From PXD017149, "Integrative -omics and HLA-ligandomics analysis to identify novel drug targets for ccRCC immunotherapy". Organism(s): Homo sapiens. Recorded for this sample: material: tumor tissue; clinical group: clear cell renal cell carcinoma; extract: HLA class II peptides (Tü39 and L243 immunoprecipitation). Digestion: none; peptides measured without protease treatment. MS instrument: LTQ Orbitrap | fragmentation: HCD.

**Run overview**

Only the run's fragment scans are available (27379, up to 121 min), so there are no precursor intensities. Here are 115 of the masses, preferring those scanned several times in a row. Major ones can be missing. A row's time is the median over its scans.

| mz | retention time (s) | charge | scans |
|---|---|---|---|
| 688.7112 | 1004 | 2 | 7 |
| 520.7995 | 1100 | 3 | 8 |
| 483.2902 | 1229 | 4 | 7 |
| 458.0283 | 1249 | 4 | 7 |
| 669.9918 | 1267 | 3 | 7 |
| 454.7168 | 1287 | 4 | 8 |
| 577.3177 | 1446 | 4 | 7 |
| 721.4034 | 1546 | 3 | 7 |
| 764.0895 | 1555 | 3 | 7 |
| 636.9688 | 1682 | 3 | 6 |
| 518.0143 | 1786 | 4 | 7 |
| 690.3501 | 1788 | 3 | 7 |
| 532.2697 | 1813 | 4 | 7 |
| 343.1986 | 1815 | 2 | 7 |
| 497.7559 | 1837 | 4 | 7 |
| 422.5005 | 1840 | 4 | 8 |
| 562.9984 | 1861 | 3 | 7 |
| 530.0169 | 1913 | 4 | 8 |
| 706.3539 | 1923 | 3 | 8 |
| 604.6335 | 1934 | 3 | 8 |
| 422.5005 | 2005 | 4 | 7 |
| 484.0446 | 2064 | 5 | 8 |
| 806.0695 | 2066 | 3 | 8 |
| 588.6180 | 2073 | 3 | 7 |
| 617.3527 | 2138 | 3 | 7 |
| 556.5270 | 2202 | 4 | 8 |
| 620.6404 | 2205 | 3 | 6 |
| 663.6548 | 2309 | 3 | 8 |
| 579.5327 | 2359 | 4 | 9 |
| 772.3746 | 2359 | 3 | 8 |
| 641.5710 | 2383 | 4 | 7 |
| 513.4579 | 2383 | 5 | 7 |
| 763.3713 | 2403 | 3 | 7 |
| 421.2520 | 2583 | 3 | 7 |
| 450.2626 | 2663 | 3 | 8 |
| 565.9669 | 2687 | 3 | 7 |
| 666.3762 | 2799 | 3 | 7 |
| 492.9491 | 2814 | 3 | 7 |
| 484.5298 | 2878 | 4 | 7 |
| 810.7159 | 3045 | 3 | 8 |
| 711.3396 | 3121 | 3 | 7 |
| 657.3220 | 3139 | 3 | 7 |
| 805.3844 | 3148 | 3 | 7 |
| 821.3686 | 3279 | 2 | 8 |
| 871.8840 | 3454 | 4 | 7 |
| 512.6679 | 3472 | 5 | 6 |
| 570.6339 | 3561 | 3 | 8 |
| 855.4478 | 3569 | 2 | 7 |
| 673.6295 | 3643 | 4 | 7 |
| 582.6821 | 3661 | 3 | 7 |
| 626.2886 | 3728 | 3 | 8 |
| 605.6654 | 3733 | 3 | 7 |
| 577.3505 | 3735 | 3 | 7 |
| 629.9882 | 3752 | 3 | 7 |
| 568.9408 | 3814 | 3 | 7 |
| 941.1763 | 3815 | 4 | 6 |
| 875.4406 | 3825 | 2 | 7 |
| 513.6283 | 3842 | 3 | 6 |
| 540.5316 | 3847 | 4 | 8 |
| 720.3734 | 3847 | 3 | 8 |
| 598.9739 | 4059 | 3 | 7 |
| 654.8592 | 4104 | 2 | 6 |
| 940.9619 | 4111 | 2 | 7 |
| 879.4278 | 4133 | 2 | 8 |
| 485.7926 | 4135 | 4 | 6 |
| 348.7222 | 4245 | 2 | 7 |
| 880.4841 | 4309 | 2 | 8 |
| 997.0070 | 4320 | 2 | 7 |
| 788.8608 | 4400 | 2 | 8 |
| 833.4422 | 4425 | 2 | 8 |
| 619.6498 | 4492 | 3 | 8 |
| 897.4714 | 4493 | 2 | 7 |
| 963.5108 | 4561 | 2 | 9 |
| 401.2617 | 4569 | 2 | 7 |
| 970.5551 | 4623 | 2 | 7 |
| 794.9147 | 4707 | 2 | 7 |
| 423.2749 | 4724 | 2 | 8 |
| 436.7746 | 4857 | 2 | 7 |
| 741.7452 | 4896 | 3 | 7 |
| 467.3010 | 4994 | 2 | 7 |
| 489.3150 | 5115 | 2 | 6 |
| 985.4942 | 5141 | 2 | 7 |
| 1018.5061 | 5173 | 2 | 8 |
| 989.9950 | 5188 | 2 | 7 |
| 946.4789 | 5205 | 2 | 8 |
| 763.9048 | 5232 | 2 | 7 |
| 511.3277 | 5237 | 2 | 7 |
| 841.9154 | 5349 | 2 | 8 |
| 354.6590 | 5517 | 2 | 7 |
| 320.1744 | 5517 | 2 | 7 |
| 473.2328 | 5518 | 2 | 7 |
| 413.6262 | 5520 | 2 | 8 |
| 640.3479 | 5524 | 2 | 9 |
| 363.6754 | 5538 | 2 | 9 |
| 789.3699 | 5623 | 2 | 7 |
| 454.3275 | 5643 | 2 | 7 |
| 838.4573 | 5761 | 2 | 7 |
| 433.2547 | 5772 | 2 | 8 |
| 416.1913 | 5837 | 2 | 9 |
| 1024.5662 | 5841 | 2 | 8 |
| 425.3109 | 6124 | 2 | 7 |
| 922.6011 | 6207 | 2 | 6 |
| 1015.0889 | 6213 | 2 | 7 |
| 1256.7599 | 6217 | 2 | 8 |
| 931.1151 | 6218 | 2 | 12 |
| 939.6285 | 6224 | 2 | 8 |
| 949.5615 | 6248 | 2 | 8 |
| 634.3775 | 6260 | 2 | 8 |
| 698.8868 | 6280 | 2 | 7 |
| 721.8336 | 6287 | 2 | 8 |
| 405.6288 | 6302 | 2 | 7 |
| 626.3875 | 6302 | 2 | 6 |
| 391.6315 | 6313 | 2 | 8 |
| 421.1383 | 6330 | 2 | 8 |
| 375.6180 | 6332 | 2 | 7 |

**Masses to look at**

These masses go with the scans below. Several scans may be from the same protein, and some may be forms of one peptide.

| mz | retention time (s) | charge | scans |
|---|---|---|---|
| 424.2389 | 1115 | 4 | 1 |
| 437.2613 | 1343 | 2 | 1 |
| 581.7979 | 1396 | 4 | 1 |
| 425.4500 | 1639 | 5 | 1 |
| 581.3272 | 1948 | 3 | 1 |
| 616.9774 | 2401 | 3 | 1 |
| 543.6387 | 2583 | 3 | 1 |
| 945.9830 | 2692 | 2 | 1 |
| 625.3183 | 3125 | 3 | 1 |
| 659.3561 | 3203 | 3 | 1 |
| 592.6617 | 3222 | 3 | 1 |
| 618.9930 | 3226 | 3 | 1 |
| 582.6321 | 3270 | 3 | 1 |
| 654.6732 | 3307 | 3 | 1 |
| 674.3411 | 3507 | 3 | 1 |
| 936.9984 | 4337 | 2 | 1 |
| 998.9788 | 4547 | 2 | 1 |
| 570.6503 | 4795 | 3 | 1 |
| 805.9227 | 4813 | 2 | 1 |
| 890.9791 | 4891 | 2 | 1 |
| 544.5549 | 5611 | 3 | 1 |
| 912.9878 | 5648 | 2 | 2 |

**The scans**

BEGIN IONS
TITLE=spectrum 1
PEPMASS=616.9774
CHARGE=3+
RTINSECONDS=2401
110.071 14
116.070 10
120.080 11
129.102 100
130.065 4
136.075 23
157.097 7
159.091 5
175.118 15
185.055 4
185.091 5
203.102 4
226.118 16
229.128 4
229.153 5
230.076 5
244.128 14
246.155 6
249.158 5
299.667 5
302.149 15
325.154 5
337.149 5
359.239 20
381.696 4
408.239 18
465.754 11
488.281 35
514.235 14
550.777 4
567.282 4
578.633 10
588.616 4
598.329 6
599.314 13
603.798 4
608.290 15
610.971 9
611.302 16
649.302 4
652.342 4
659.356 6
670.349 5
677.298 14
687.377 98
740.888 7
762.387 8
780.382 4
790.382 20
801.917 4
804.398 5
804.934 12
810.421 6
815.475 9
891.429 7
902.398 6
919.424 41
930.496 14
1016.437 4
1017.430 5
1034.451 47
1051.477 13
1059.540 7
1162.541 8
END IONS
Proposed peptide: DNQRYLEDKAQELAR
Assignment confidence: 99%
Also possible: -
Protein: Laminin subunit beta-1 (LAMB1, P07942)
Peaks accounted for: 175.118: y1 | 246.155: y2 | 359.239: y3 | 488.281: y4 | 687.377: y6 | 815.475: y7 | 408.239: y7(2+) | 930.496: y8 | 465.754: y8(2+) | 1059.540: y9 | 810.421: y13(2+) | 578.633: y14(3+) | 230.076: b2 | 514.235: b4 | 677.298: b5 | 790.382: b6 | 919.424: b7 | 1034.451: b8 | 1162.541: b9 | 229.128: y2-17 | 598.329: y5-18 | 599.314: y5-17 | 299.667: y5-18(2+) | 670.349: y6-17 | 801.917: y13-17(2+) | 902.398: b7-17 | 1016.437: b8-18 | 1017.430: b8-17 | 608.290: b10-18(2+) | 649.302: a5 | 762.387: a6 | 891.429: a7 | 610.971: prec-18(3+) | 611.302: prec-17(3+) | 244.128: internal-DK | 136.075: immonium Y

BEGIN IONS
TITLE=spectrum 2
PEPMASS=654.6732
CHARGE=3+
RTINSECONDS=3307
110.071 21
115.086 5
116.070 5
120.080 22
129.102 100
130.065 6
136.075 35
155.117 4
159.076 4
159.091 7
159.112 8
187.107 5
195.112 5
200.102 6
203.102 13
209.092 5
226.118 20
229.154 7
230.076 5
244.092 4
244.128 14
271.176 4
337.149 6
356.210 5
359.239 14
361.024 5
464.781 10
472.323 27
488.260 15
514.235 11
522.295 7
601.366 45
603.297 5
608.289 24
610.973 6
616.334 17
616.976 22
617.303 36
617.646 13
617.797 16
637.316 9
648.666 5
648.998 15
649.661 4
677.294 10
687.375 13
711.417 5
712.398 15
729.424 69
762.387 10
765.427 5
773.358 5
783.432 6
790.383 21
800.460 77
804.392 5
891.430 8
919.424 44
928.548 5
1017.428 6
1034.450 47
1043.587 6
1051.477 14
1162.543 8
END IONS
Relative to scan 1, this peptide measures about 113.09 Da heavier. Shared peaks include that scan's b2, b4, b5, b6, b7, b8 and b9. Shifted by that mass: scan 1's y2 to 359.239 (y3 here), y3 to 472.323 (y4 here), y4 to 601.366 (y5 here), y6 to 800.460 (y7 here), y7 to 928.548 (y8 here).
Proposed peptide: DNQRYLEDKAQELARL
Assignment confidence: 99%
Also possible: -
Protein: Laminin subunit beta-1 (LAMB1, P07942)
Peaks accounted for: 359.239: y3 | 472.323: y4 | 601.366: y5 | 729.424: y6 | 800.460: y7 | 928.548: y8 | 464.781: y8(2+) | 1043.587: y9 | 522.295: y9(2+) | 230.076: b2 | 514.235: b4 | 677.294: b5 | 790.383: b6 | 919.424: b7 | 1034.450: b8 | 1162.543: b9 | 271.176: y2-17 | 711.417: y6-18 | 712.398: y6-17 | 356.210: y6-18(2+) | 783.432: y7-17 | 773.358: b6-17 | 1017.428: b8-17 | 608.289: b10-18(2+) | 762.387: a6 | 891.430: a7 | 648.666: prec-18(3+) | 648.998: prec-17(3+) | 200.102: internal-AQ | 244.128: internal-DK | 136.075: immonium Y

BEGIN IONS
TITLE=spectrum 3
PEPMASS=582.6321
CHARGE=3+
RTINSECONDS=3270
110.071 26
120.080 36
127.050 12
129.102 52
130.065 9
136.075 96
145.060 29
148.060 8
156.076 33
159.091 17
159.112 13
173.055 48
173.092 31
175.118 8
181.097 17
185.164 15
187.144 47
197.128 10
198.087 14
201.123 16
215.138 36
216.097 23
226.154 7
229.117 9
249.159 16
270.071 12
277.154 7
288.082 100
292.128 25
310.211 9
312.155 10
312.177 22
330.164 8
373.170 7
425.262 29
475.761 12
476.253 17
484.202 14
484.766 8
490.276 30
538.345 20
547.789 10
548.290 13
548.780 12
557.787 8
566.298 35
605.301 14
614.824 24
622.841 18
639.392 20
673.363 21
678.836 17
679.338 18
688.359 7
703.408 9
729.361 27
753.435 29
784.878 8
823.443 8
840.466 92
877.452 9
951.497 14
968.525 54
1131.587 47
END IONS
Proposed peptide: DGDLTLYQSNTILRH
Assignment confidence: 99%
Also possible: -
Protein: Glutathione S-transferase P (GSTP1, P09211)
Peaks accounted for: 156.076: y1 | 312.177: y2 | 425.262: y3 | 538.345: y4 | 639.392: y5 | 753.435: y6 | 840.466: y7 | 968.525: y8 | 484.766: y8(2+) | 1131.587: y9 | 566.298: y9(2+) | 622.841: y10(2+) | 673.363: y11(2+) | 173.055: b2 | 288.082: b3 | 823.443: y7-17 | 951.497: y8-17 | 475.761: y8-18(2+) | 476.253: y8-17(2+) | 557.787: y9-17(2+) | 270.071: b3-18 | 484.202: b5-18 | 145.060: a2 | 187.144: internal-LT-28 | 197.128: internal-LT-18 | 198.087: internal-QS-18 | 201.123: internal-DL-28 | 215.138: internal-LT | 216.097: internal-QS | 229.117: internal-DL | 249.159: internal-LY-28 | 277.154: internal-LY | 292.128: internal-YQ | 312.155: internal-DLT-18 | 330.164: internal-DLT | 110.071: immonium H | 136.075: immonium Y

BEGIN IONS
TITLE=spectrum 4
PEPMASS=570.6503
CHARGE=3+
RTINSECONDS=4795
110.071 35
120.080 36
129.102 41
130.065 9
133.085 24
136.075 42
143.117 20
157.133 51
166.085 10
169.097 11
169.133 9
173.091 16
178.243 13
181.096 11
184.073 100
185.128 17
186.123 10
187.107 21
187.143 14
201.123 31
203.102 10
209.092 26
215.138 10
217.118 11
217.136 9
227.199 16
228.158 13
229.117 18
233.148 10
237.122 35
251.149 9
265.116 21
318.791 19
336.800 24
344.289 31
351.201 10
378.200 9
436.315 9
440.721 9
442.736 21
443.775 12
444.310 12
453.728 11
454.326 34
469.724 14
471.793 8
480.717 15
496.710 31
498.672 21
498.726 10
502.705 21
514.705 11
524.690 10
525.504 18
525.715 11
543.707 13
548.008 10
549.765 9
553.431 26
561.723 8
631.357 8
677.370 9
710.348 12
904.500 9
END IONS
Proposed peptide: ALTYLMLANHLVHTL
Assignment confidence: 90%
Also possible: -
Protein: 1,4-alpha-glucan-branching enzyme (GBE1, Q04446)
Peaks accounted for: 233.148: y2 | 904.500: y8 | 631.357: y11(2+) | 185.128: b2 | 215.138: y2-18 | 157.133: a2 | 110.071: immonium H | 136.075: immonium Y

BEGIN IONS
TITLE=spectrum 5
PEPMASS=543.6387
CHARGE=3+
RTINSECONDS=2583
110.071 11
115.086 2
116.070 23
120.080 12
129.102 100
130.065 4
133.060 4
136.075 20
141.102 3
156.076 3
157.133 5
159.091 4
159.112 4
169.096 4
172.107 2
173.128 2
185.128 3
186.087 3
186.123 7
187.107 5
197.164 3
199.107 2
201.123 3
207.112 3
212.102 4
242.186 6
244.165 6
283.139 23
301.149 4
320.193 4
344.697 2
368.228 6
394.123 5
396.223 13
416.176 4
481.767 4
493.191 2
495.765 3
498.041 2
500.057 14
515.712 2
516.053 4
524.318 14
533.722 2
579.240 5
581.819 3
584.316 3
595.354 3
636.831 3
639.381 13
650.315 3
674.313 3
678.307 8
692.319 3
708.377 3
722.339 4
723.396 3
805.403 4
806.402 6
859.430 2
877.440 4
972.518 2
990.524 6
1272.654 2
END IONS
Proposed peptide: GKDDYVKALPGQLKP
Assignment confidence: 99%
Also possible: -
Protein: Glutathione S-transferase P (GSTP1, P09211)
Peaks accounted for: 116.070: y1 | 244.165: y2 | 639.381: y6 | 320.193: y6(2+) | 186.123: b2 | 301.149: b3 | 416.176: b4 | 579.240: b5 | 678.307: b6 | 806.402: b7 | 877.440: b8 | 990.524: b9 | 495.765: b9(2+) | 1272.654: b12 | 636.831: b12(2+) | 169.096: b2-17 | 283.139: b3-18 | 859.430: b8-18 | 972.518: b9-18 | 650.315: a6 | 394.123: internal-DDY | 396.223: internal-LPGQ | 493.191: internal-DDYV | 524.318: internal-PGQLK | 136.075: immonium Y

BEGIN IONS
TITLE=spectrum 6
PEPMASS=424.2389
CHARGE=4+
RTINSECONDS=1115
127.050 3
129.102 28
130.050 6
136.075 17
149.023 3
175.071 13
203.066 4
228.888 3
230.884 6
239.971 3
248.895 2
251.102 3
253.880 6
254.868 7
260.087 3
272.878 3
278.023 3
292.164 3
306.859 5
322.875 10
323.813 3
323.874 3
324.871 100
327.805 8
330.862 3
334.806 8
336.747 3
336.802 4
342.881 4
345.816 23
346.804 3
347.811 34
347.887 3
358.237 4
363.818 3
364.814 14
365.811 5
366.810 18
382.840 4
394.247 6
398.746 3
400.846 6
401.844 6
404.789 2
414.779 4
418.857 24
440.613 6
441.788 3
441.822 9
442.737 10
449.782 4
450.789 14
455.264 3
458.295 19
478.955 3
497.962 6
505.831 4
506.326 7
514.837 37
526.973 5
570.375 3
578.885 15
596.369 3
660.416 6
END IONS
Proposed peptide: DSGDYKLSLAGRRKK
Assignment confidence: 99%
Also possible: -
Protein: Extracellular sulfatase Sulf-2 (SULF2, Q8IWU5)
Peaks accounted for: 358.237: y6(2+) | 414.779: y7(2+) | 458.295: y8(2+) | 514.837: y9(2+) | 578.885: y10(2+) | 660.416: y11(2+) | 440.613: y11(3+) | 478.955: y12(3+) | 497.962: y13(3+) | 526.973: y14(3+) | 203.066: b2 | 260.087: b3 | 129.102: y1-18 | 449.782: y8-17(2+) | 505.831: y9-18(2+) | 506.326: y9-17(2+) | 175.071: a2 | 136.075: immonium Y

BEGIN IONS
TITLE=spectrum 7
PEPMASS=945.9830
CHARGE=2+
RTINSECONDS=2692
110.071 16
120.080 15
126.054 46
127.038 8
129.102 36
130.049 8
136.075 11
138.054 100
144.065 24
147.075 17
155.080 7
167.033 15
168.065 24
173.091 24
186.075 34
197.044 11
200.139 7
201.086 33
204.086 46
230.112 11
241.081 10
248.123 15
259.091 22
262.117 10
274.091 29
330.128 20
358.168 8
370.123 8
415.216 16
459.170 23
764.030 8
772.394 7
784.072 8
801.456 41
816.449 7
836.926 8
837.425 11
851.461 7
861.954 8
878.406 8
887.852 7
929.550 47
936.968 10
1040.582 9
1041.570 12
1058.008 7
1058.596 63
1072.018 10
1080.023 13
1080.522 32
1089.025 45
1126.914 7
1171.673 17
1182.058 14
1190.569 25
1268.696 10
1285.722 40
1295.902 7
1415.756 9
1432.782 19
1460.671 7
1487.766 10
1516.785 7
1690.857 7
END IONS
Proposed peptide: AEEEFNIEKGRLVQTQ
Assignment confidence: 99%
Also possible: -
Protein: V-type proton ATPase subunit E 1 (ATP6V1E1, P36543) (or a close relative)
Peaks accounted for: 147.075: y1 | 248.123: y2 | 801.456: y7 | 929.550: y8 | 1058.596: y9 | 1171.673: y10 | 1285.722: y11 | 1432.782: y12 | 1690.857: y14 | 201.086: b2 | 330.128: b3 | 459.170: b4 | 130.049: y1-17 | 230.112: y2-18 | 358.168: y3-18 | 1040.582: y9-18 | 1041.570: y9-17 | 1268.696: y11-17 | 1415.756: y12-17 | 836.926: y14-18(2+) | 837.425: y14-17(2+) | 173.091: a2 | 936.968: prec-18(2+) | 120.080: immonium F

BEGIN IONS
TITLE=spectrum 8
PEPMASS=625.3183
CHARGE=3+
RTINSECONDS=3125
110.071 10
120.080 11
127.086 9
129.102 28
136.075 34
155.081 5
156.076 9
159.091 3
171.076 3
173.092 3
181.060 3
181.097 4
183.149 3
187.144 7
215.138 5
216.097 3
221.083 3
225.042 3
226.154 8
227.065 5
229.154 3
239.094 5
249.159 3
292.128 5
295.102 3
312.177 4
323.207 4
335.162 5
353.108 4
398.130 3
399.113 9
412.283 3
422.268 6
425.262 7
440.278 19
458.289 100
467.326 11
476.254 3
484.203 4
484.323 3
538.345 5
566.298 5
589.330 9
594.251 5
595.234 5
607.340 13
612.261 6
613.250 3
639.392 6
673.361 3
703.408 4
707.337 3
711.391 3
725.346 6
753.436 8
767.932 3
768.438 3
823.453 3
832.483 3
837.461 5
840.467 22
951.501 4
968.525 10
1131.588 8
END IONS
Compared with scan 3, the neutral mass is about 128.06 Da heavier. Recurring here: that scan's y4, y5, y6, y7, y8, y9, y9(2+) and y11(2+).
Proposed peptide: QDGDLTLYQSNTILRH
Assignment confidence: 99%
Also possible: -
Protein: Glutathione S-transferase P (GSTP1, P09211)
Peaks accounted for: 156.076: y1 | 312.177: y2 | 425.262: y3 | 538.345: y4 | 639.392: y5 | 753.436: y6 | 840.467: y7 | 968.525: y8 | 1131.588: y9 | 566.298: y9(2+) | 673.361: y11(2+) | 951.501: y8-17 | 476.254: y8-17(2+) | 227.065: b2-17 | 398.130: b4-18 | 399.113: b4-17 | 612.261: b6-18 | 613.250: b6-17 | 725.346: b7-18 | 216.097: a2 | 484.323: internal-TILR | 110.071: immonium H | 136.075: immonium Y

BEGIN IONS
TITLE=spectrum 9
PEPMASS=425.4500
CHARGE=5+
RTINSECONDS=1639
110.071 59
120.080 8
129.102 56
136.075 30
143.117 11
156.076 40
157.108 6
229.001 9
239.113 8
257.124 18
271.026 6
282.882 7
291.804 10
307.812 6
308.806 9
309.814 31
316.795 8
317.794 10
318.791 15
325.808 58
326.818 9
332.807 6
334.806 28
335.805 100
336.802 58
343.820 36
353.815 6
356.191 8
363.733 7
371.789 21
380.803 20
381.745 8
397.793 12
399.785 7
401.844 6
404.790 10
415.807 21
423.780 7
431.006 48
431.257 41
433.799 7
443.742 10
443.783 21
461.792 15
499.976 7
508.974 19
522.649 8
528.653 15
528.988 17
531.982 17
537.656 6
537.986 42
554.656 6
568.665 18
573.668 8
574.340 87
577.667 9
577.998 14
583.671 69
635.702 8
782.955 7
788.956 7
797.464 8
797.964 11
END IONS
Proposed peptide: no reliable match

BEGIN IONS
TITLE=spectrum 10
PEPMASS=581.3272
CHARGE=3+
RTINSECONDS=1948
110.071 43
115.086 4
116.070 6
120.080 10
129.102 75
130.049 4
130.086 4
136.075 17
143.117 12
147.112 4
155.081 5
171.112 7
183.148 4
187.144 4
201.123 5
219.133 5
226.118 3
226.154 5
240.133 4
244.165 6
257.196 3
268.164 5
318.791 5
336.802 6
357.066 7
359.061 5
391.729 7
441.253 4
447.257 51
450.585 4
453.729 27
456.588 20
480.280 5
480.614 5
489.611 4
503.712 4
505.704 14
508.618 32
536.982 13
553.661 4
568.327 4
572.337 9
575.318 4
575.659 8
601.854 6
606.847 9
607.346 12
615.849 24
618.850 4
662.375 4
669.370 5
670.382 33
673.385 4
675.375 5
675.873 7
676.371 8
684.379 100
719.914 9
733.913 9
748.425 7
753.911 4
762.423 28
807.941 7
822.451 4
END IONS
Proposed peptide: KPRSLRIYESHVGIS
Assignment confidence: 90%
Also possible: -
Protein: 1,4-alpha-glucan-branching enzyme (GBE1, Q04446)
Peaks accounted for: 219.133: y2 | 226.154: b2 | 572.337: b9(2+) | 615.849: b10(2+) | 684.379: b11(2+) | 733.913: b12(2+) | 762.423: b13(2+) | 201.123: y2-18 | 606.847: b10-18(2+) | 675.375: b11-18(2+) | 753.911: b13-17(2+) | 575.318: prec-18(3+) | 110.071: immonium H | 136.075: immonium Y | 607.346: b10-18(2+) M+1 | 675.873: b11-18(2+) M+1 | 676.371: b11-18(2+) M+2

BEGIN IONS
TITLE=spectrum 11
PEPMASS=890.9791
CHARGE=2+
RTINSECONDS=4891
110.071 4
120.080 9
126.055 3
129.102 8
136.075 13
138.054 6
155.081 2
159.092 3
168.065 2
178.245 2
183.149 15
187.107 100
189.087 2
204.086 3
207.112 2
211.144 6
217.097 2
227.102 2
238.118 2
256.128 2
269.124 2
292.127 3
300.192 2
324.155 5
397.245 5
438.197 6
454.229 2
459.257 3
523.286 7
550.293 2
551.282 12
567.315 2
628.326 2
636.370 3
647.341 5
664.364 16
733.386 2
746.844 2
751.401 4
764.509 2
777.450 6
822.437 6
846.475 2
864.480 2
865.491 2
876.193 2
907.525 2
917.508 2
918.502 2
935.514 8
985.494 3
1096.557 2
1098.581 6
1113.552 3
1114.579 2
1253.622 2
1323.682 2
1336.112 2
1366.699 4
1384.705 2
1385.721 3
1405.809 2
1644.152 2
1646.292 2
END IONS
Proposed peptide: LPPENILSAYQGTPLPA
Assignment confidence: 99%
Also possible: -
Protein: Serum amyloid P-component (APCS, P02743)
Peaks accounted for: 187.107: y2 | 300.192: y3 | 397.245: y4 | 211.144: b2 | 551.282: b5 | 664.364: b6 | 777.450: b7 | 864.480: b8 | 935.514: b9 | 1098.581: b10 | 1384.705: b13 | 647.341: b6-17 | 846.475: b8-18 | 917.508: b9-18 | 1366.699: b13-18 | 183.149: a2 | 523.286: a5 | 636.370: a6 | 907.525: a9 | 227.102: internal-PE | 238.118: internal-GTP-18 | 256.128: internal-GTP | 292.127: internal-YQ | 324.155: internal-PPE | 438.197: internal-PPEN | 454.229: internal-PENI | 567.315: internal-PENIL | 136.075: immonium Y

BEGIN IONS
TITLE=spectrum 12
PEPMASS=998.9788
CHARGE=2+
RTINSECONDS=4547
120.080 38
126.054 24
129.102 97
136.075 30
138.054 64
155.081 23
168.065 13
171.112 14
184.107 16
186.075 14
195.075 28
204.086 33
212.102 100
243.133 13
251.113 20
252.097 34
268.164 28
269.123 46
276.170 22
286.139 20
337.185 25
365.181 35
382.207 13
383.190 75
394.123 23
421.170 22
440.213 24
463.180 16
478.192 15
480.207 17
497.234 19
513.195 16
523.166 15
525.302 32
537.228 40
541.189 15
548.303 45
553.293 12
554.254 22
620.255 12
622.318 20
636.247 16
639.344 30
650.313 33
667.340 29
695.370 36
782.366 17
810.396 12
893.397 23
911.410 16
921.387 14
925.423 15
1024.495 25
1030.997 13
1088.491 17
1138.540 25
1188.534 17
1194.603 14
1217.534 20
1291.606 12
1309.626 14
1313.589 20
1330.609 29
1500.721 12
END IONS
Proposed peptide: NPGLDGIIEYDDFKLNSS
Assignment confidence: 99%
Also possible: -
Protein: Nuclear factor NF-kappa-B p100 subunit (NFKB2, Q00653)
Peaks accounted for: 548.303: y5 | 695.370: y6 | 810.396: y7 | 925.423: y8 | 1088.491: y9 | 1217.534: y10 | 1330.609: y11 | 1500.721: y13 | 212.102: b2 | 269.123: b3 | 382.207: b4 | 497.234: b5 | 554.254: b6 | 667.340: b7 | 1313.589: y11-17 | 195.075: b2-17 | 251.113: b3-18 | 252.097: b3-17 | 365.181: b4-17 | 480.207: b5-17 | 537.228: b6-17 | 650.313: b7-17 | 184.107: a2 | 639.344: a7 | 155.081: internal-PG | 171.112: internal-GL | 243.133: internal-IE | 268.164: internal-PGL | 276.170: internal-FK | 286.139: internal-GLD | 383.190: internal-PGLD | 394.123: internal-YDD | 440.213: internal-PGLDG | 523.166: internal-EYDD | 541.189: internal-YDDF | 553.293: internal-PGLDGI | 120.080: immonium F | 136.075: immonium Y

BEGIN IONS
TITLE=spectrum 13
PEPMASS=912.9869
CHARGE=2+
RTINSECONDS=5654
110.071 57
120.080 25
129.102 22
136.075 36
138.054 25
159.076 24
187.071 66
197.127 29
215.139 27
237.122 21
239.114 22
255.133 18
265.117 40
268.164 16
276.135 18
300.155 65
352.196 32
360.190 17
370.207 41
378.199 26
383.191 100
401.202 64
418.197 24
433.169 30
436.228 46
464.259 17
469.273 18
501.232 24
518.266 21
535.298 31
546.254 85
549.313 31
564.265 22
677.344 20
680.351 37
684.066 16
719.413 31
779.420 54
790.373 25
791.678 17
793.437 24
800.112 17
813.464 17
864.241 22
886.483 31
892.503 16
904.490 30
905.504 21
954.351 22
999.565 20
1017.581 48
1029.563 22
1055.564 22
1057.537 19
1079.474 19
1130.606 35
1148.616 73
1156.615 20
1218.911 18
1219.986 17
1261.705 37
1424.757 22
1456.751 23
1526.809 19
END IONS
Proposed peptide: DALTYLMLANHLVHTL
Assignment confidence: 99%
Also possible: -
Protein: 1,4-alpha-glucan-branching enzyme (GBE1, Q04446)
Peaks accounted for: 370.207: y3 | 469.273: y4 | 719.413: y6 | 904.490: y8 | 1017.581: y9 | 1148.616: y10 | 1261.705: y11 | 1424.757: y12 | 187.071: b2 | 300.155: b3 | 401.202: b4 | 564.265: b5 | 677.344: b6 | 215.139: y2-18 | 352.196: y3-18 | 886.483: y8-18 | 999.565: y9-18 | 1130.606: y10-18 | 383.191: b4-18 | 546.254: b5-18 | 790.373: b7-18 | 159.076: a2 | 237.122: internal-TY-28 | 239.114: internal-HT | 265.117: internal-TY | 360.190: internal-LTY-18 | 378.199: internal-LTY | 436.228: internal-LANH | 464.259: internal-NHLV | 110.071: immonium H | 136.075: immonium Y

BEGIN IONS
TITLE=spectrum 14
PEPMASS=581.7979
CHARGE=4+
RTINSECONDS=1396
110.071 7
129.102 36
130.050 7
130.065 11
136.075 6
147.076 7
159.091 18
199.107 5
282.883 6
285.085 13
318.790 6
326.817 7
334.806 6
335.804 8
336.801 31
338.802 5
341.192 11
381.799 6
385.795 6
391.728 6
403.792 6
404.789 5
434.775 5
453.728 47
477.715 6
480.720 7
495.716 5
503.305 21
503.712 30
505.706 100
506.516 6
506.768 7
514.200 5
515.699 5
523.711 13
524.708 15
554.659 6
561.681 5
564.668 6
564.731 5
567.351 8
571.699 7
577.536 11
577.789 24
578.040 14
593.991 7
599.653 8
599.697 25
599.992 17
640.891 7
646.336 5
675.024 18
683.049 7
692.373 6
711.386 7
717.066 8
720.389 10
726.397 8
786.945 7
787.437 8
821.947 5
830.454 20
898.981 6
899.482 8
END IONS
Proposed peptide: WDPEHSYEFKHSRPKKPR
Assignment confidence: 90%
Also possible: -
Protein: 1,4-alpha-glucan-branching enzyme (GBE1, Q04446)
Peaks accounted for: 434.775: y7(2+) | 503.305: y8(2+) | 567.351: y9(2+) | 640.891: y10(2+) | 786.945: y12(2+) | 830.454: y13(2+) | 898.981: y14(2+) | 599.653: y14(3+) | 675.024: y16(3+) | 506.516: y16(4+) | 821.947: y13-17(2+) | 577.536: prec-17(4+) | 110.071: immonium H | 136.075: immonium Y | 159.091: immonium W | 506.768: y16(4+) M+1 | 577.789: prec-17(4+) M+1 | 578.040: prec-17(4+) M+2 | 899.482: y14(2+) M+1

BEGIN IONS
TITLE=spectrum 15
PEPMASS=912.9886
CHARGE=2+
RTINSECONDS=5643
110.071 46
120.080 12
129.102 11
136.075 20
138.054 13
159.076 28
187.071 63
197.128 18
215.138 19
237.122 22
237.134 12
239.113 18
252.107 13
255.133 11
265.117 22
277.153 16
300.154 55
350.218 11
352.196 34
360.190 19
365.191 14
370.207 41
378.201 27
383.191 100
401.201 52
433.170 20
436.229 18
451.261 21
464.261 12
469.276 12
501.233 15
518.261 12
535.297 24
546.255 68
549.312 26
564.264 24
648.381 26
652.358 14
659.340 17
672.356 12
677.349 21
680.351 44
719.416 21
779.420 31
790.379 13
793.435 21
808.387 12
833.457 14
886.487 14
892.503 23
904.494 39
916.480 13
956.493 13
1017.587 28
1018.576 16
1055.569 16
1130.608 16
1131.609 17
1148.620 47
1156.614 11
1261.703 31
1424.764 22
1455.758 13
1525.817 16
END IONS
Same precursor as scan 13 and at about the same time. Recurring here: that scan's y3, y4, y6, y8, y9, y10, y11 and y12.
Proposed peptide: DALTYLMLANHLVHTL
Assignment confidence: 99%
Also possible: -
Protein: 1,4-alpha-glucan-branching enzyme (GBE1, Q04446)
Peaks accounted for: 370.207: y3 | 469.276: y4 | 719.416: y6 | 833.457: y7 | 904.494: y8 | 1017.587: y9 | 1148.620: y10 | 1261.703: y11 | 1424.764: y12 | 1525.817: y13 | 187.071: b2 | 300.154: b3 | 401.201: b4 | 564.264: b5 | 677.349: b6 | 808.387: b7 | 1455.758: b13 | 215.138: y2-18 | 352.196: y3-18 | 451.261: y4-18 | 886.487: y8-18 | 1130.608: y10-18 | 383.191: b4-18 | 546.255: b5-18 | 659.340: b6-18 | 790.379: b7-18 | 159.076: a2 | 237.122: internal-TY-28 | 237.134: internal-VH | 239.113: internal-HT | 252.107: internal-NH | 265.117: internal-TY | 277.153: internal-YL | 350.218: internal-HLV | 360.190: internal-LTY-18 | 365.191: internal-NHL | 378.201: internal-LTY | 436.229: internal-LANH | 464.261: internal-NHLV | 110.071: immonium H | 136.075: immonium Y | 1131.609: y10-18 M+1

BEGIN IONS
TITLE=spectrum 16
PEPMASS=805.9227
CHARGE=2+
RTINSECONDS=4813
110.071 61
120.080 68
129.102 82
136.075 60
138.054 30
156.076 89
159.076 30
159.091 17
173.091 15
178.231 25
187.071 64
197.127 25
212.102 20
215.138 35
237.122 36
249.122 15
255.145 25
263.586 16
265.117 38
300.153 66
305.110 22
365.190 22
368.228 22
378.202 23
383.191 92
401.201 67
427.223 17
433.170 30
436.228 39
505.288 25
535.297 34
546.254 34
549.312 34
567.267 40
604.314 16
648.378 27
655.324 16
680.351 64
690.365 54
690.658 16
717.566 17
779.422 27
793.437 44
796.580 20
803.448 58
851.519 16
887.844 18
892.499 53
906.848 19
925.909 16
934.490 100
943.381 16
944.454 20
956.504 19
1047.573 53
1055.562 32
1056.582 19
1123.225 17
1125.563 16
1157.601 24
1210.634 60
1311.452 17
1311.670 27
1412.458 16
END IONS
Relative to scan 13, this peptide measures about 214.13 Da lighter. Shared peaks include scan 13's b2, b3 and b4. Moved by the same mass: scan 13's y3 to 156.076 (y1 here), y4 to 255.145 (y2 here), y6 to 505.288 (y4 here), y8 to 690.365 (y6 here), y9 to 803.448 (y7 here).
Proposed peptide: DALTYLMLANHLVH
Assignment confidence: 99%
Also possible: -
Protein: 1,4-alpha-glucan-branching enzyme (GBE1, Q04446)
Peaks accounted for: 156.076: y1 | 255.145: y2 | 368.228: y3 | 505.288: y4 | 690.365: y6 | 803.448: y7 | 934.490: y8 | 1047.573: y9 | 1210.634: y10 | 187.071: b2 | 300.153: b3 | 401.201: b4 | 383.191: b4-18 | 546.254: b5-18 | 159.076: a2 | 197.127: internal-LT-18 | 215.138: internal-LT | 237.122: internal-TY-28 | 265.117: internal-TY | 365.190: internal-NHL | 378.202: internal-LTY | 436.228: internal-LANH | 110.071: immonium H | 136.075: immonium Y

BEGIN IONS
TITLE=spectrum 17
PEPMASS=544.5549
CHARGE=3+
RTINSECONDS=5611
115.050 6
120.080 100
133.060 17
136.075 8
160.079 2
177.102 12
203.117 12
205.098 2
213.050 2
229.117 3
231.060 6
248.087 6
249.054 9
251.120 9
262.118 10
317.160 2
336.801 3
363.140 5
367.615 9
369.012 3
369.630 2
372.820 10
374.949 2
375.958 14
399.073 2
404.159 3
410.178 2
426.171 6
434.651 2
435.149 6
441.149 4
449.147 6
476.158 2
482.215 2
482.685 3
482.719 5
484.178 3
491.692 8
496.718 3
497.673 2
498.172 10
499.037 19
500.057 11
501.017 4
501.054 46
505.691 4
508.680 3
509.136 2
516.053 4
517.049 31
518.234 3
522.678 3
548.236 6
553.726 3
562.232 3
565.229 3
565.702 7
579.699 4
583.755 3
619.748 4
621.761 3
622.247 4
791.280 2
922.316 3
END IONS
Proposed peptide: no confident match

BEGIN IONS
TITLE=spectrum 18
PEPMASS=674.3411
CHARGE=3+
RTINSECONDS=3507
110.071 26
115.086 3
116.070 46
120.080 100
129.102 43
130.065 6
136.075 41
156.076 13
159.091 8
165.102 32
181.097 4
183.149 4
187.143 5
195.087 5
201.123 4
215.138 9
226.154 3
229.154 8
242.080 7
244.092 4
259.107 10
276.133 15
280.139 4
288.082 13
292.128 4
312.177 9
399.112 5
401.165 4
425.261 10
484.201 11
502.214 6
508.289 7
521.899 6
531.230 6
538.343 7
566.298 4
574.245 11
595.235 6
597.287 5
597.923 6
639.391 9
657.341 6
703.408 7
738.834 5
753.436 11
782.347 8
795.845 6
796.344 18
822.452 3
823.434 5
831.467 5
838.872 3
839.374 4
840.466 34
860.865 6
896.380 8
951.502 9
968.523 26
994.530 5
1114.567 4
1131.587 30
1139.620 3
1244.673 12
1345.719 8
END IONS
Compared with scan 8, this peptide measures about 147.07 Da heavier. Shared peaks include that scan's y3, y4, y5, y6, y7, y8, y9 and y9(2+).
Proposed peptide: FQDGDLTLYQSNTILRH
Assignment confidence: 99%
Also possible: -
Protein: Glutathione S-transferase P (GSTP1, P09211)
Peaks accounted for: 156.076: y1 | 312.177: y2 | 425.261: y3 | 538.343: y4 | 639.391: y5 | 753.436: y6 | 840.466: y7 | 968.523: y8 | 1131.587: y9 | 566.298: y9(2+) | 1244.673: y10 | 1345.719: y11 | 276.133: b2 | 822.452: y7-18 | 823.434: y7-17 | 951.502: y8-17 | 1114.567: y9-17 | 259.107: b2-17 | 187.143: internal-LT-28 | 215.138: internal-LT | 244.092: internal-QD | 288.082: internal-DGD | 292.128: internal-YQ | 401.165: internal-DGDL | 110.071: immonium H | 120.080: immonium F | 136.075: immonium Y

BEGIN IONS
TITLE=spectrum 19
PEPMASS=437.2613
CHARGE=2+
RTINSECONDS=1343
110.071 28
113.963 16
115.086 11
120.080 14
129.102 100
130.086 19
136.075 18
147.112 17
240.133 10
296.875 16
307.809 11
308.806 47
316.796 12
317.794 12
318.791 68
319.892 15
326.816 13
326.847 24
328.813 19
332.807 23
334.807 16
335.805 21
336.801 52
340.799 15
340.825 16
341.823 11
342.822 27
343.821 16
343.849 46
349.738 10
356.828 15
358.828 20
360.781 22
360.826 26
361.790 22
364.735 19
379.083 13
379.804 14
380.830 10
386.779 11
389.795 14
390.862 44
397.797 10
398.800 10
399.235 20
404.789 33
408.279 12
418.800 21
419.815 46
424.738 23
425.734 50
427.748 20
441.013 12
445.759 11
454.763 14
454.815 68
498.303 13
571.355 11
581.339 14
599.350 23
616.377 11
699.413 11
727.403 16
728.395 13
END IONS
Proposed peptide: unassigned

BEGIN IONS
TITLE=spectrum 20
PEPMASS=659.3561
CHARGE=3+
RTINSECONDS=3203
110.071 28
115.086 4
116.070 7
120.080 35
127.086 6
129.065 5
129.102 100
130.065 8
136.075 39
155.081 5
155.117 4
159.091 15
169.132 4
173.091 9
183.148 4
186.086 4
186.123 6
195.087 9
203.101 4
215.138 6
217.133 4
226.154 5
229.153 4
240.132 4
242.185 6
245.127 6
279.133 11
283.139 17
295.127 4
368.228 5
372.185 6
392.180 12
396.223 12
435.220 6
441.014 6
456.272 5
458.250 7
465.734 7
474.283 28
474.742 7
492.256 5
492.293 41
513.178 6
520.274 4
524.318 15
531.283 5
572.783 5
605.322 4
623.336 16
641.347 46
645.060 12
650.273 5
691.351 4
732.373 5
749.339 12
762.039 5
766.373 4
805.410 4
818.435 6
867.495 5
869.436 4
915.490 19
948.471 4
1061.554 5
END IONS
Proposed peptide: AGKDDYVKALPGQLKPFE
Assignment confidence: 99%
Also possible: -
Protein: Glutathione S-transferase P (GSTP1, P09211)
Peaks accounted for: 295.127: y2 | 392.180: y3 | 520.274: y4 | 818.435: y7 | 915.490: y8 | 458.250: y8(2+) | 129.065: b2 | 372.185: b4 | 650.273: b6 | 749.339: b7 | 948.471: b9 | 474.742: b9(2+) | 1061.554: b10 | 531.283: b10(2+) | 240.132: b3-17 | 120.080: b3-18(2+) | 465.734: b9-18(2+) | 283.139: internal-PGQ | 396.223: internal-LPGQ | 524.318: internal-PGQLK | 136.075: immonium Y

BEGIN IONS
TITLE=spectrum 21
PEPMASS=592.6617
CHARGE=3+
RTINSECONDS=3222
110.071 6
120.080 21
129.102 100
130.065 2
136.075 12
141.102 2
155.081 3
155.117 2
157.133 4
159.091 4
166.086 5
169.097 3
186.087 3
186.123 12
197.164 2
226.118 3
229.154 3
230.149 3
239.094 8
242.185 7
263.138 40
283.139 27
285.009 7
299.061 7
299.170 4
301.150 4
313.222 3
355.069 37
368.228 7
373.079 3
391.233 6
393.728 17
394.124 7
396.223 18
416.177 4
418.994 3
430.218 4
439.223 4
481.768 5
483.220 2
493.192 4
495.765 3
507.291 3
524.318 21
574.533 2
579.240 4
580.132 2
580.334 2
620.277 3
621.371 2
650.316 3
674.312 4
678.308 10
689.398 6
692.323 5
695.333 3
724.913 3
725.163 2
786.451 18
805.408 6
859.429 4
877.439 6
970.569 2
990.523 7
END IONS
Compared with scan 5, the neutral mass is about 147.07 Da heavier. Recurring here: scan 5's b2, b3, b4, b5, b6, b8, b9 and b9(2+). Shifted by that mass, divided by the ion's charge: that scan's y1 to 263.138 (y2 here), y2 to 391.233 (y3 here), y6 to 786.451 (y7 here), y6(2+) to 393.728 (y7(2+) here).
Proposed peptide: GKDDYVKALPGQLKPF
Assignment confidence: 99%
Also possible: -
Protein: Glutathione S-transferase P (GSTP1, P09211)
Peaks accounted for: 166.086: y1 | 263.138: y2 | 391.233: y3 | 689.398: y6 | 786.451: y7 | 393.728: y7(2+) | 970.569: y9 | 186.123: b2 | 301.150: b3 | 416.177: b4 | 579.240: b5 | 678.308: b6 | 877.439: b8 | 439.223: b8(2+) | 990.523: b9 | 495.765: b9(2+) | 169.097: b2-17 | 283.139: b3-18 | 859.429: b8-18 | 430.218: b8-18(2+) | 650.316: a6 | 155.081: internal-PG | 186.087: internal-GQ | 242.185: internal-LK | 299.170: internal-GQL | 313.222: internal-KAL | 394.124: internal-DDY | 396.223: internal-LPGQ | 493.192: internal-DDYV | 524.318: internal-PGQLK | 621.371: internal-PGQLKP | 120.080: immonium F | 136.075: immonium Y

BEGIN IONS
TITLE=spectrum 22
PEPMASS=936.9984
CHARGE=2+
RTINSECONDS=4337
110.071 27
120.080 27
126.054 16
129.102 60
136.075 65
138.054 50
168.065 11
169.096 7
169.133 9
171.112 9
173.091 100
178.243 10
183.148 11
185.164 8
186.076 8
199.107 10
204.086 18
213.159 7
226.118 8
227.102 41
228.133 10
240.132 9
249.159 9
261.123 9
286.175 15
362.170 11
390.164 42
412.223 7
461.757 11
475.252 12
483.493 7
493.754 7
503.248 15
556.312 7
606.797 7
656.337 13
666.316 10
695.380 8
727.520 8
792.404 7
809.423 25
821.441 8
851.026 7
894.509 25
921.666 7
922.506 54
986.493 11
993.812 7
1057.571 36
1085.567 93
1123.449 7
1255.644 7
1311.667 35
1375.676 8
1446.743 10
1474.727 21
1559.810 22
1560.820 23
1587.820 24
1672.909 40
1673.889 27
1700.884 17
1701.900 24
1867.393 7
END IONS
Proposed peptide: VPRNDINIYPEYILPG
Assignment confidence: 99%
Also possible: -
Protein: Phosphoinositide 3-kinase regulatory subunit 4 (PIK3R4, Q99570)
Peaks accounted for: 173.091: y2 | 286.175: y3 | 695.380: b6 | 809.423: b7 | 922.506: b8 | 461.757: b8(2+) | 1085.567: b9 | 1311.667: b11 | 656.337: b11(2+) | 1474.727: b12 | 1587.820: b13 | 1700.884: b14 | 792.404: b7-17 | 169.133: a2 | 894.509: a8 | 1057.571: a9 | 1559.810: a13 | 1672.909: a14 | 390.164: internal-YPE | 503.248: internal-IYPE | 136.075: immonium Y | 1560.820: a13 M+1 | 1701.900: b14 M+1

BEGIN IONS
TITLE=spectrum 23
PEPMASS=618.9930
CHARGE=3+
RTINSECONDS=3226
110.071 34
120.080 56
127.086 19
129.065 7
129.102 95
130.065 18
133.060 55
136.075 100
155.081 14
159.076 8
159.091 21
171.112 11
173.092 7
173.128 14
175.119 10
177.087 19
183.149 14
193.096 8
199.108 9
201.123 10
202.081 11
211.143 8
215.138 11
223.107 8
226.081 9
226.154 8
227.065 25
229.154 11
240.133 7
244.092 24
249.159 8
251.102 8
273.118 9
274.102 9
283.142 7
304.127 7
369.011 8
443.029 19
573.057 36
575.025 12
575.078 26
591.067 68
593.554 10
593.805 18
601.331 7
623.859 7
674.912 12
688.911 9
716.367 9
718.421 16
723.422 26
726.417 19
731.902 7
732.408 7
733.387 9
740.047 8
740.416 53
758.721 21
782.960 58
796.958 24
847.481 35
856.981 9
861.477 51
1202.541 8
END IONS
Proposed peptide: KKNEPLASYLGYTVNSA
Assignment confidence: 90%
Also possible: -
Protein: Integrin alpha-1 (ITGA1, P56199)
Peaks accounted for: 177.087: y2 | 129.102: b2(2+) | 601.331: b11(2+) | 733.387: b13(2+) | 159.076: y2-18 | 273.118: y3-18 | 274.102: y3-17 | 136.075: immonium Y

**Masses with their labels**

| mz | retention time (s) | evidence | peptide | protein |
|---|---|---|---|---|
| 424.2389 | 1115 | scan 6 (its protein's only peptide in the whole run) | DSGDYKLSLAGRRKK | SULF2 (rests on one peptide) |
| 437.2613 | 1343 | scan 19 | unlabelled | - |
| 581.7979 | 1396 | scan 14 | WDPEHSYEFKHSRPKKPR | GBE1 |
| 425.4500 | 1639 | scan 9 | unlabelled | - |
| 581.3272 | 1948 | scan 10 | KPRSLRIYESHVGIS | GBE1 |
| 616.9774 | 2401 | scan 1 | DNQRYLEDKAQELAR | LAMB1 |
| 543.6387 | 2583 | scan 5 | GKDDYVKALPGQLKP | GSTP1 |
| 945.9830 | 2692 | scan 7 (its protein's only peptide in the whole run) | AEEEFNIEKGRLVQTQ | ATP6V1E1 (or a close relative) (rests on one peptide) |
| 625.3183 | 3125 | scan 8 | QDGDLTLYQSNTILRH | GSTP1 |
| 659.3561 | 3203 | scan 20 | AGKDDYVKALPGQLKPFE | GSTP1 |
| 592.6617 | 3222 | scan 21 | GKDDYVKALPGQLKPF | GSTP1 |
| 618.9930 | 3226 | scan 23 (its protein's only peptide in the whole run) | KKNEPLASYLGYTVNSA | ITGA1 (rests on one peptide) |
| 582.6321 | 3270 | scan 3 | DGDLTLYQSNTILRH | GSTP1 |
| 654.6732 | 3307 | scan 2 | DNQRYLEDKAQELARL | LAMB1 |
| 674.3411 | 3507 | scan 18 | FQDGDLTLYQSNTILRH | GSTP1 |
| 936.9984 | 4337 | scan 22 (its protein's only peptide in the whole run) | VPRNDINIYPEYILPG | PIK3R4 (rests on one peptide) |
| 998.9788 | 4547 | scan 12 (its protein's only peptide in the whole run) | NPGLDGIIEYDDFKLNSS | NFKB2 (rests on one peptide) |
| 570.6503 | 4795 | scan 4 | ALTYLMLANHLVHTL | GBE1 |
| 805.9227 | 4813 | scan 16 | DALTYLMLANHLVH | GBE1 |
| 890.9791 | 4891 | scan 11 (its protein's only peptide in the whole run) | LPPENILSAYQGTPLPA | APCS (rests on one peptide) |
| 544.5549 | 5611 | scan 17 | unlabelled | - |
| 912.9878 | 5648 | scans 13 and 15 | DALTYLMLANHLVHTL | GBE1 |

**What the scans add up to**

- Scans 1 and 2: 2 peptides of Laminin subunit beta-1 (LAMB1, P07942). These scans cover residues 1749-1764 of its 1786 residues.
- Scans 3, 5, 8, 18, 20 and 21: 6 peptides of Glutathione S-transferase P (GSTP1, P09211). These scans cover residues 56-72 and 114-131 of its 210 residues.
- Scans 4, 10, 13, 14, 15 and 16: 5 peptides of 1,4-alpha-glucan-branching enzyme (GBE1, Q04446). These scans cover residues 178-207 and 388-403 of its 702 residues.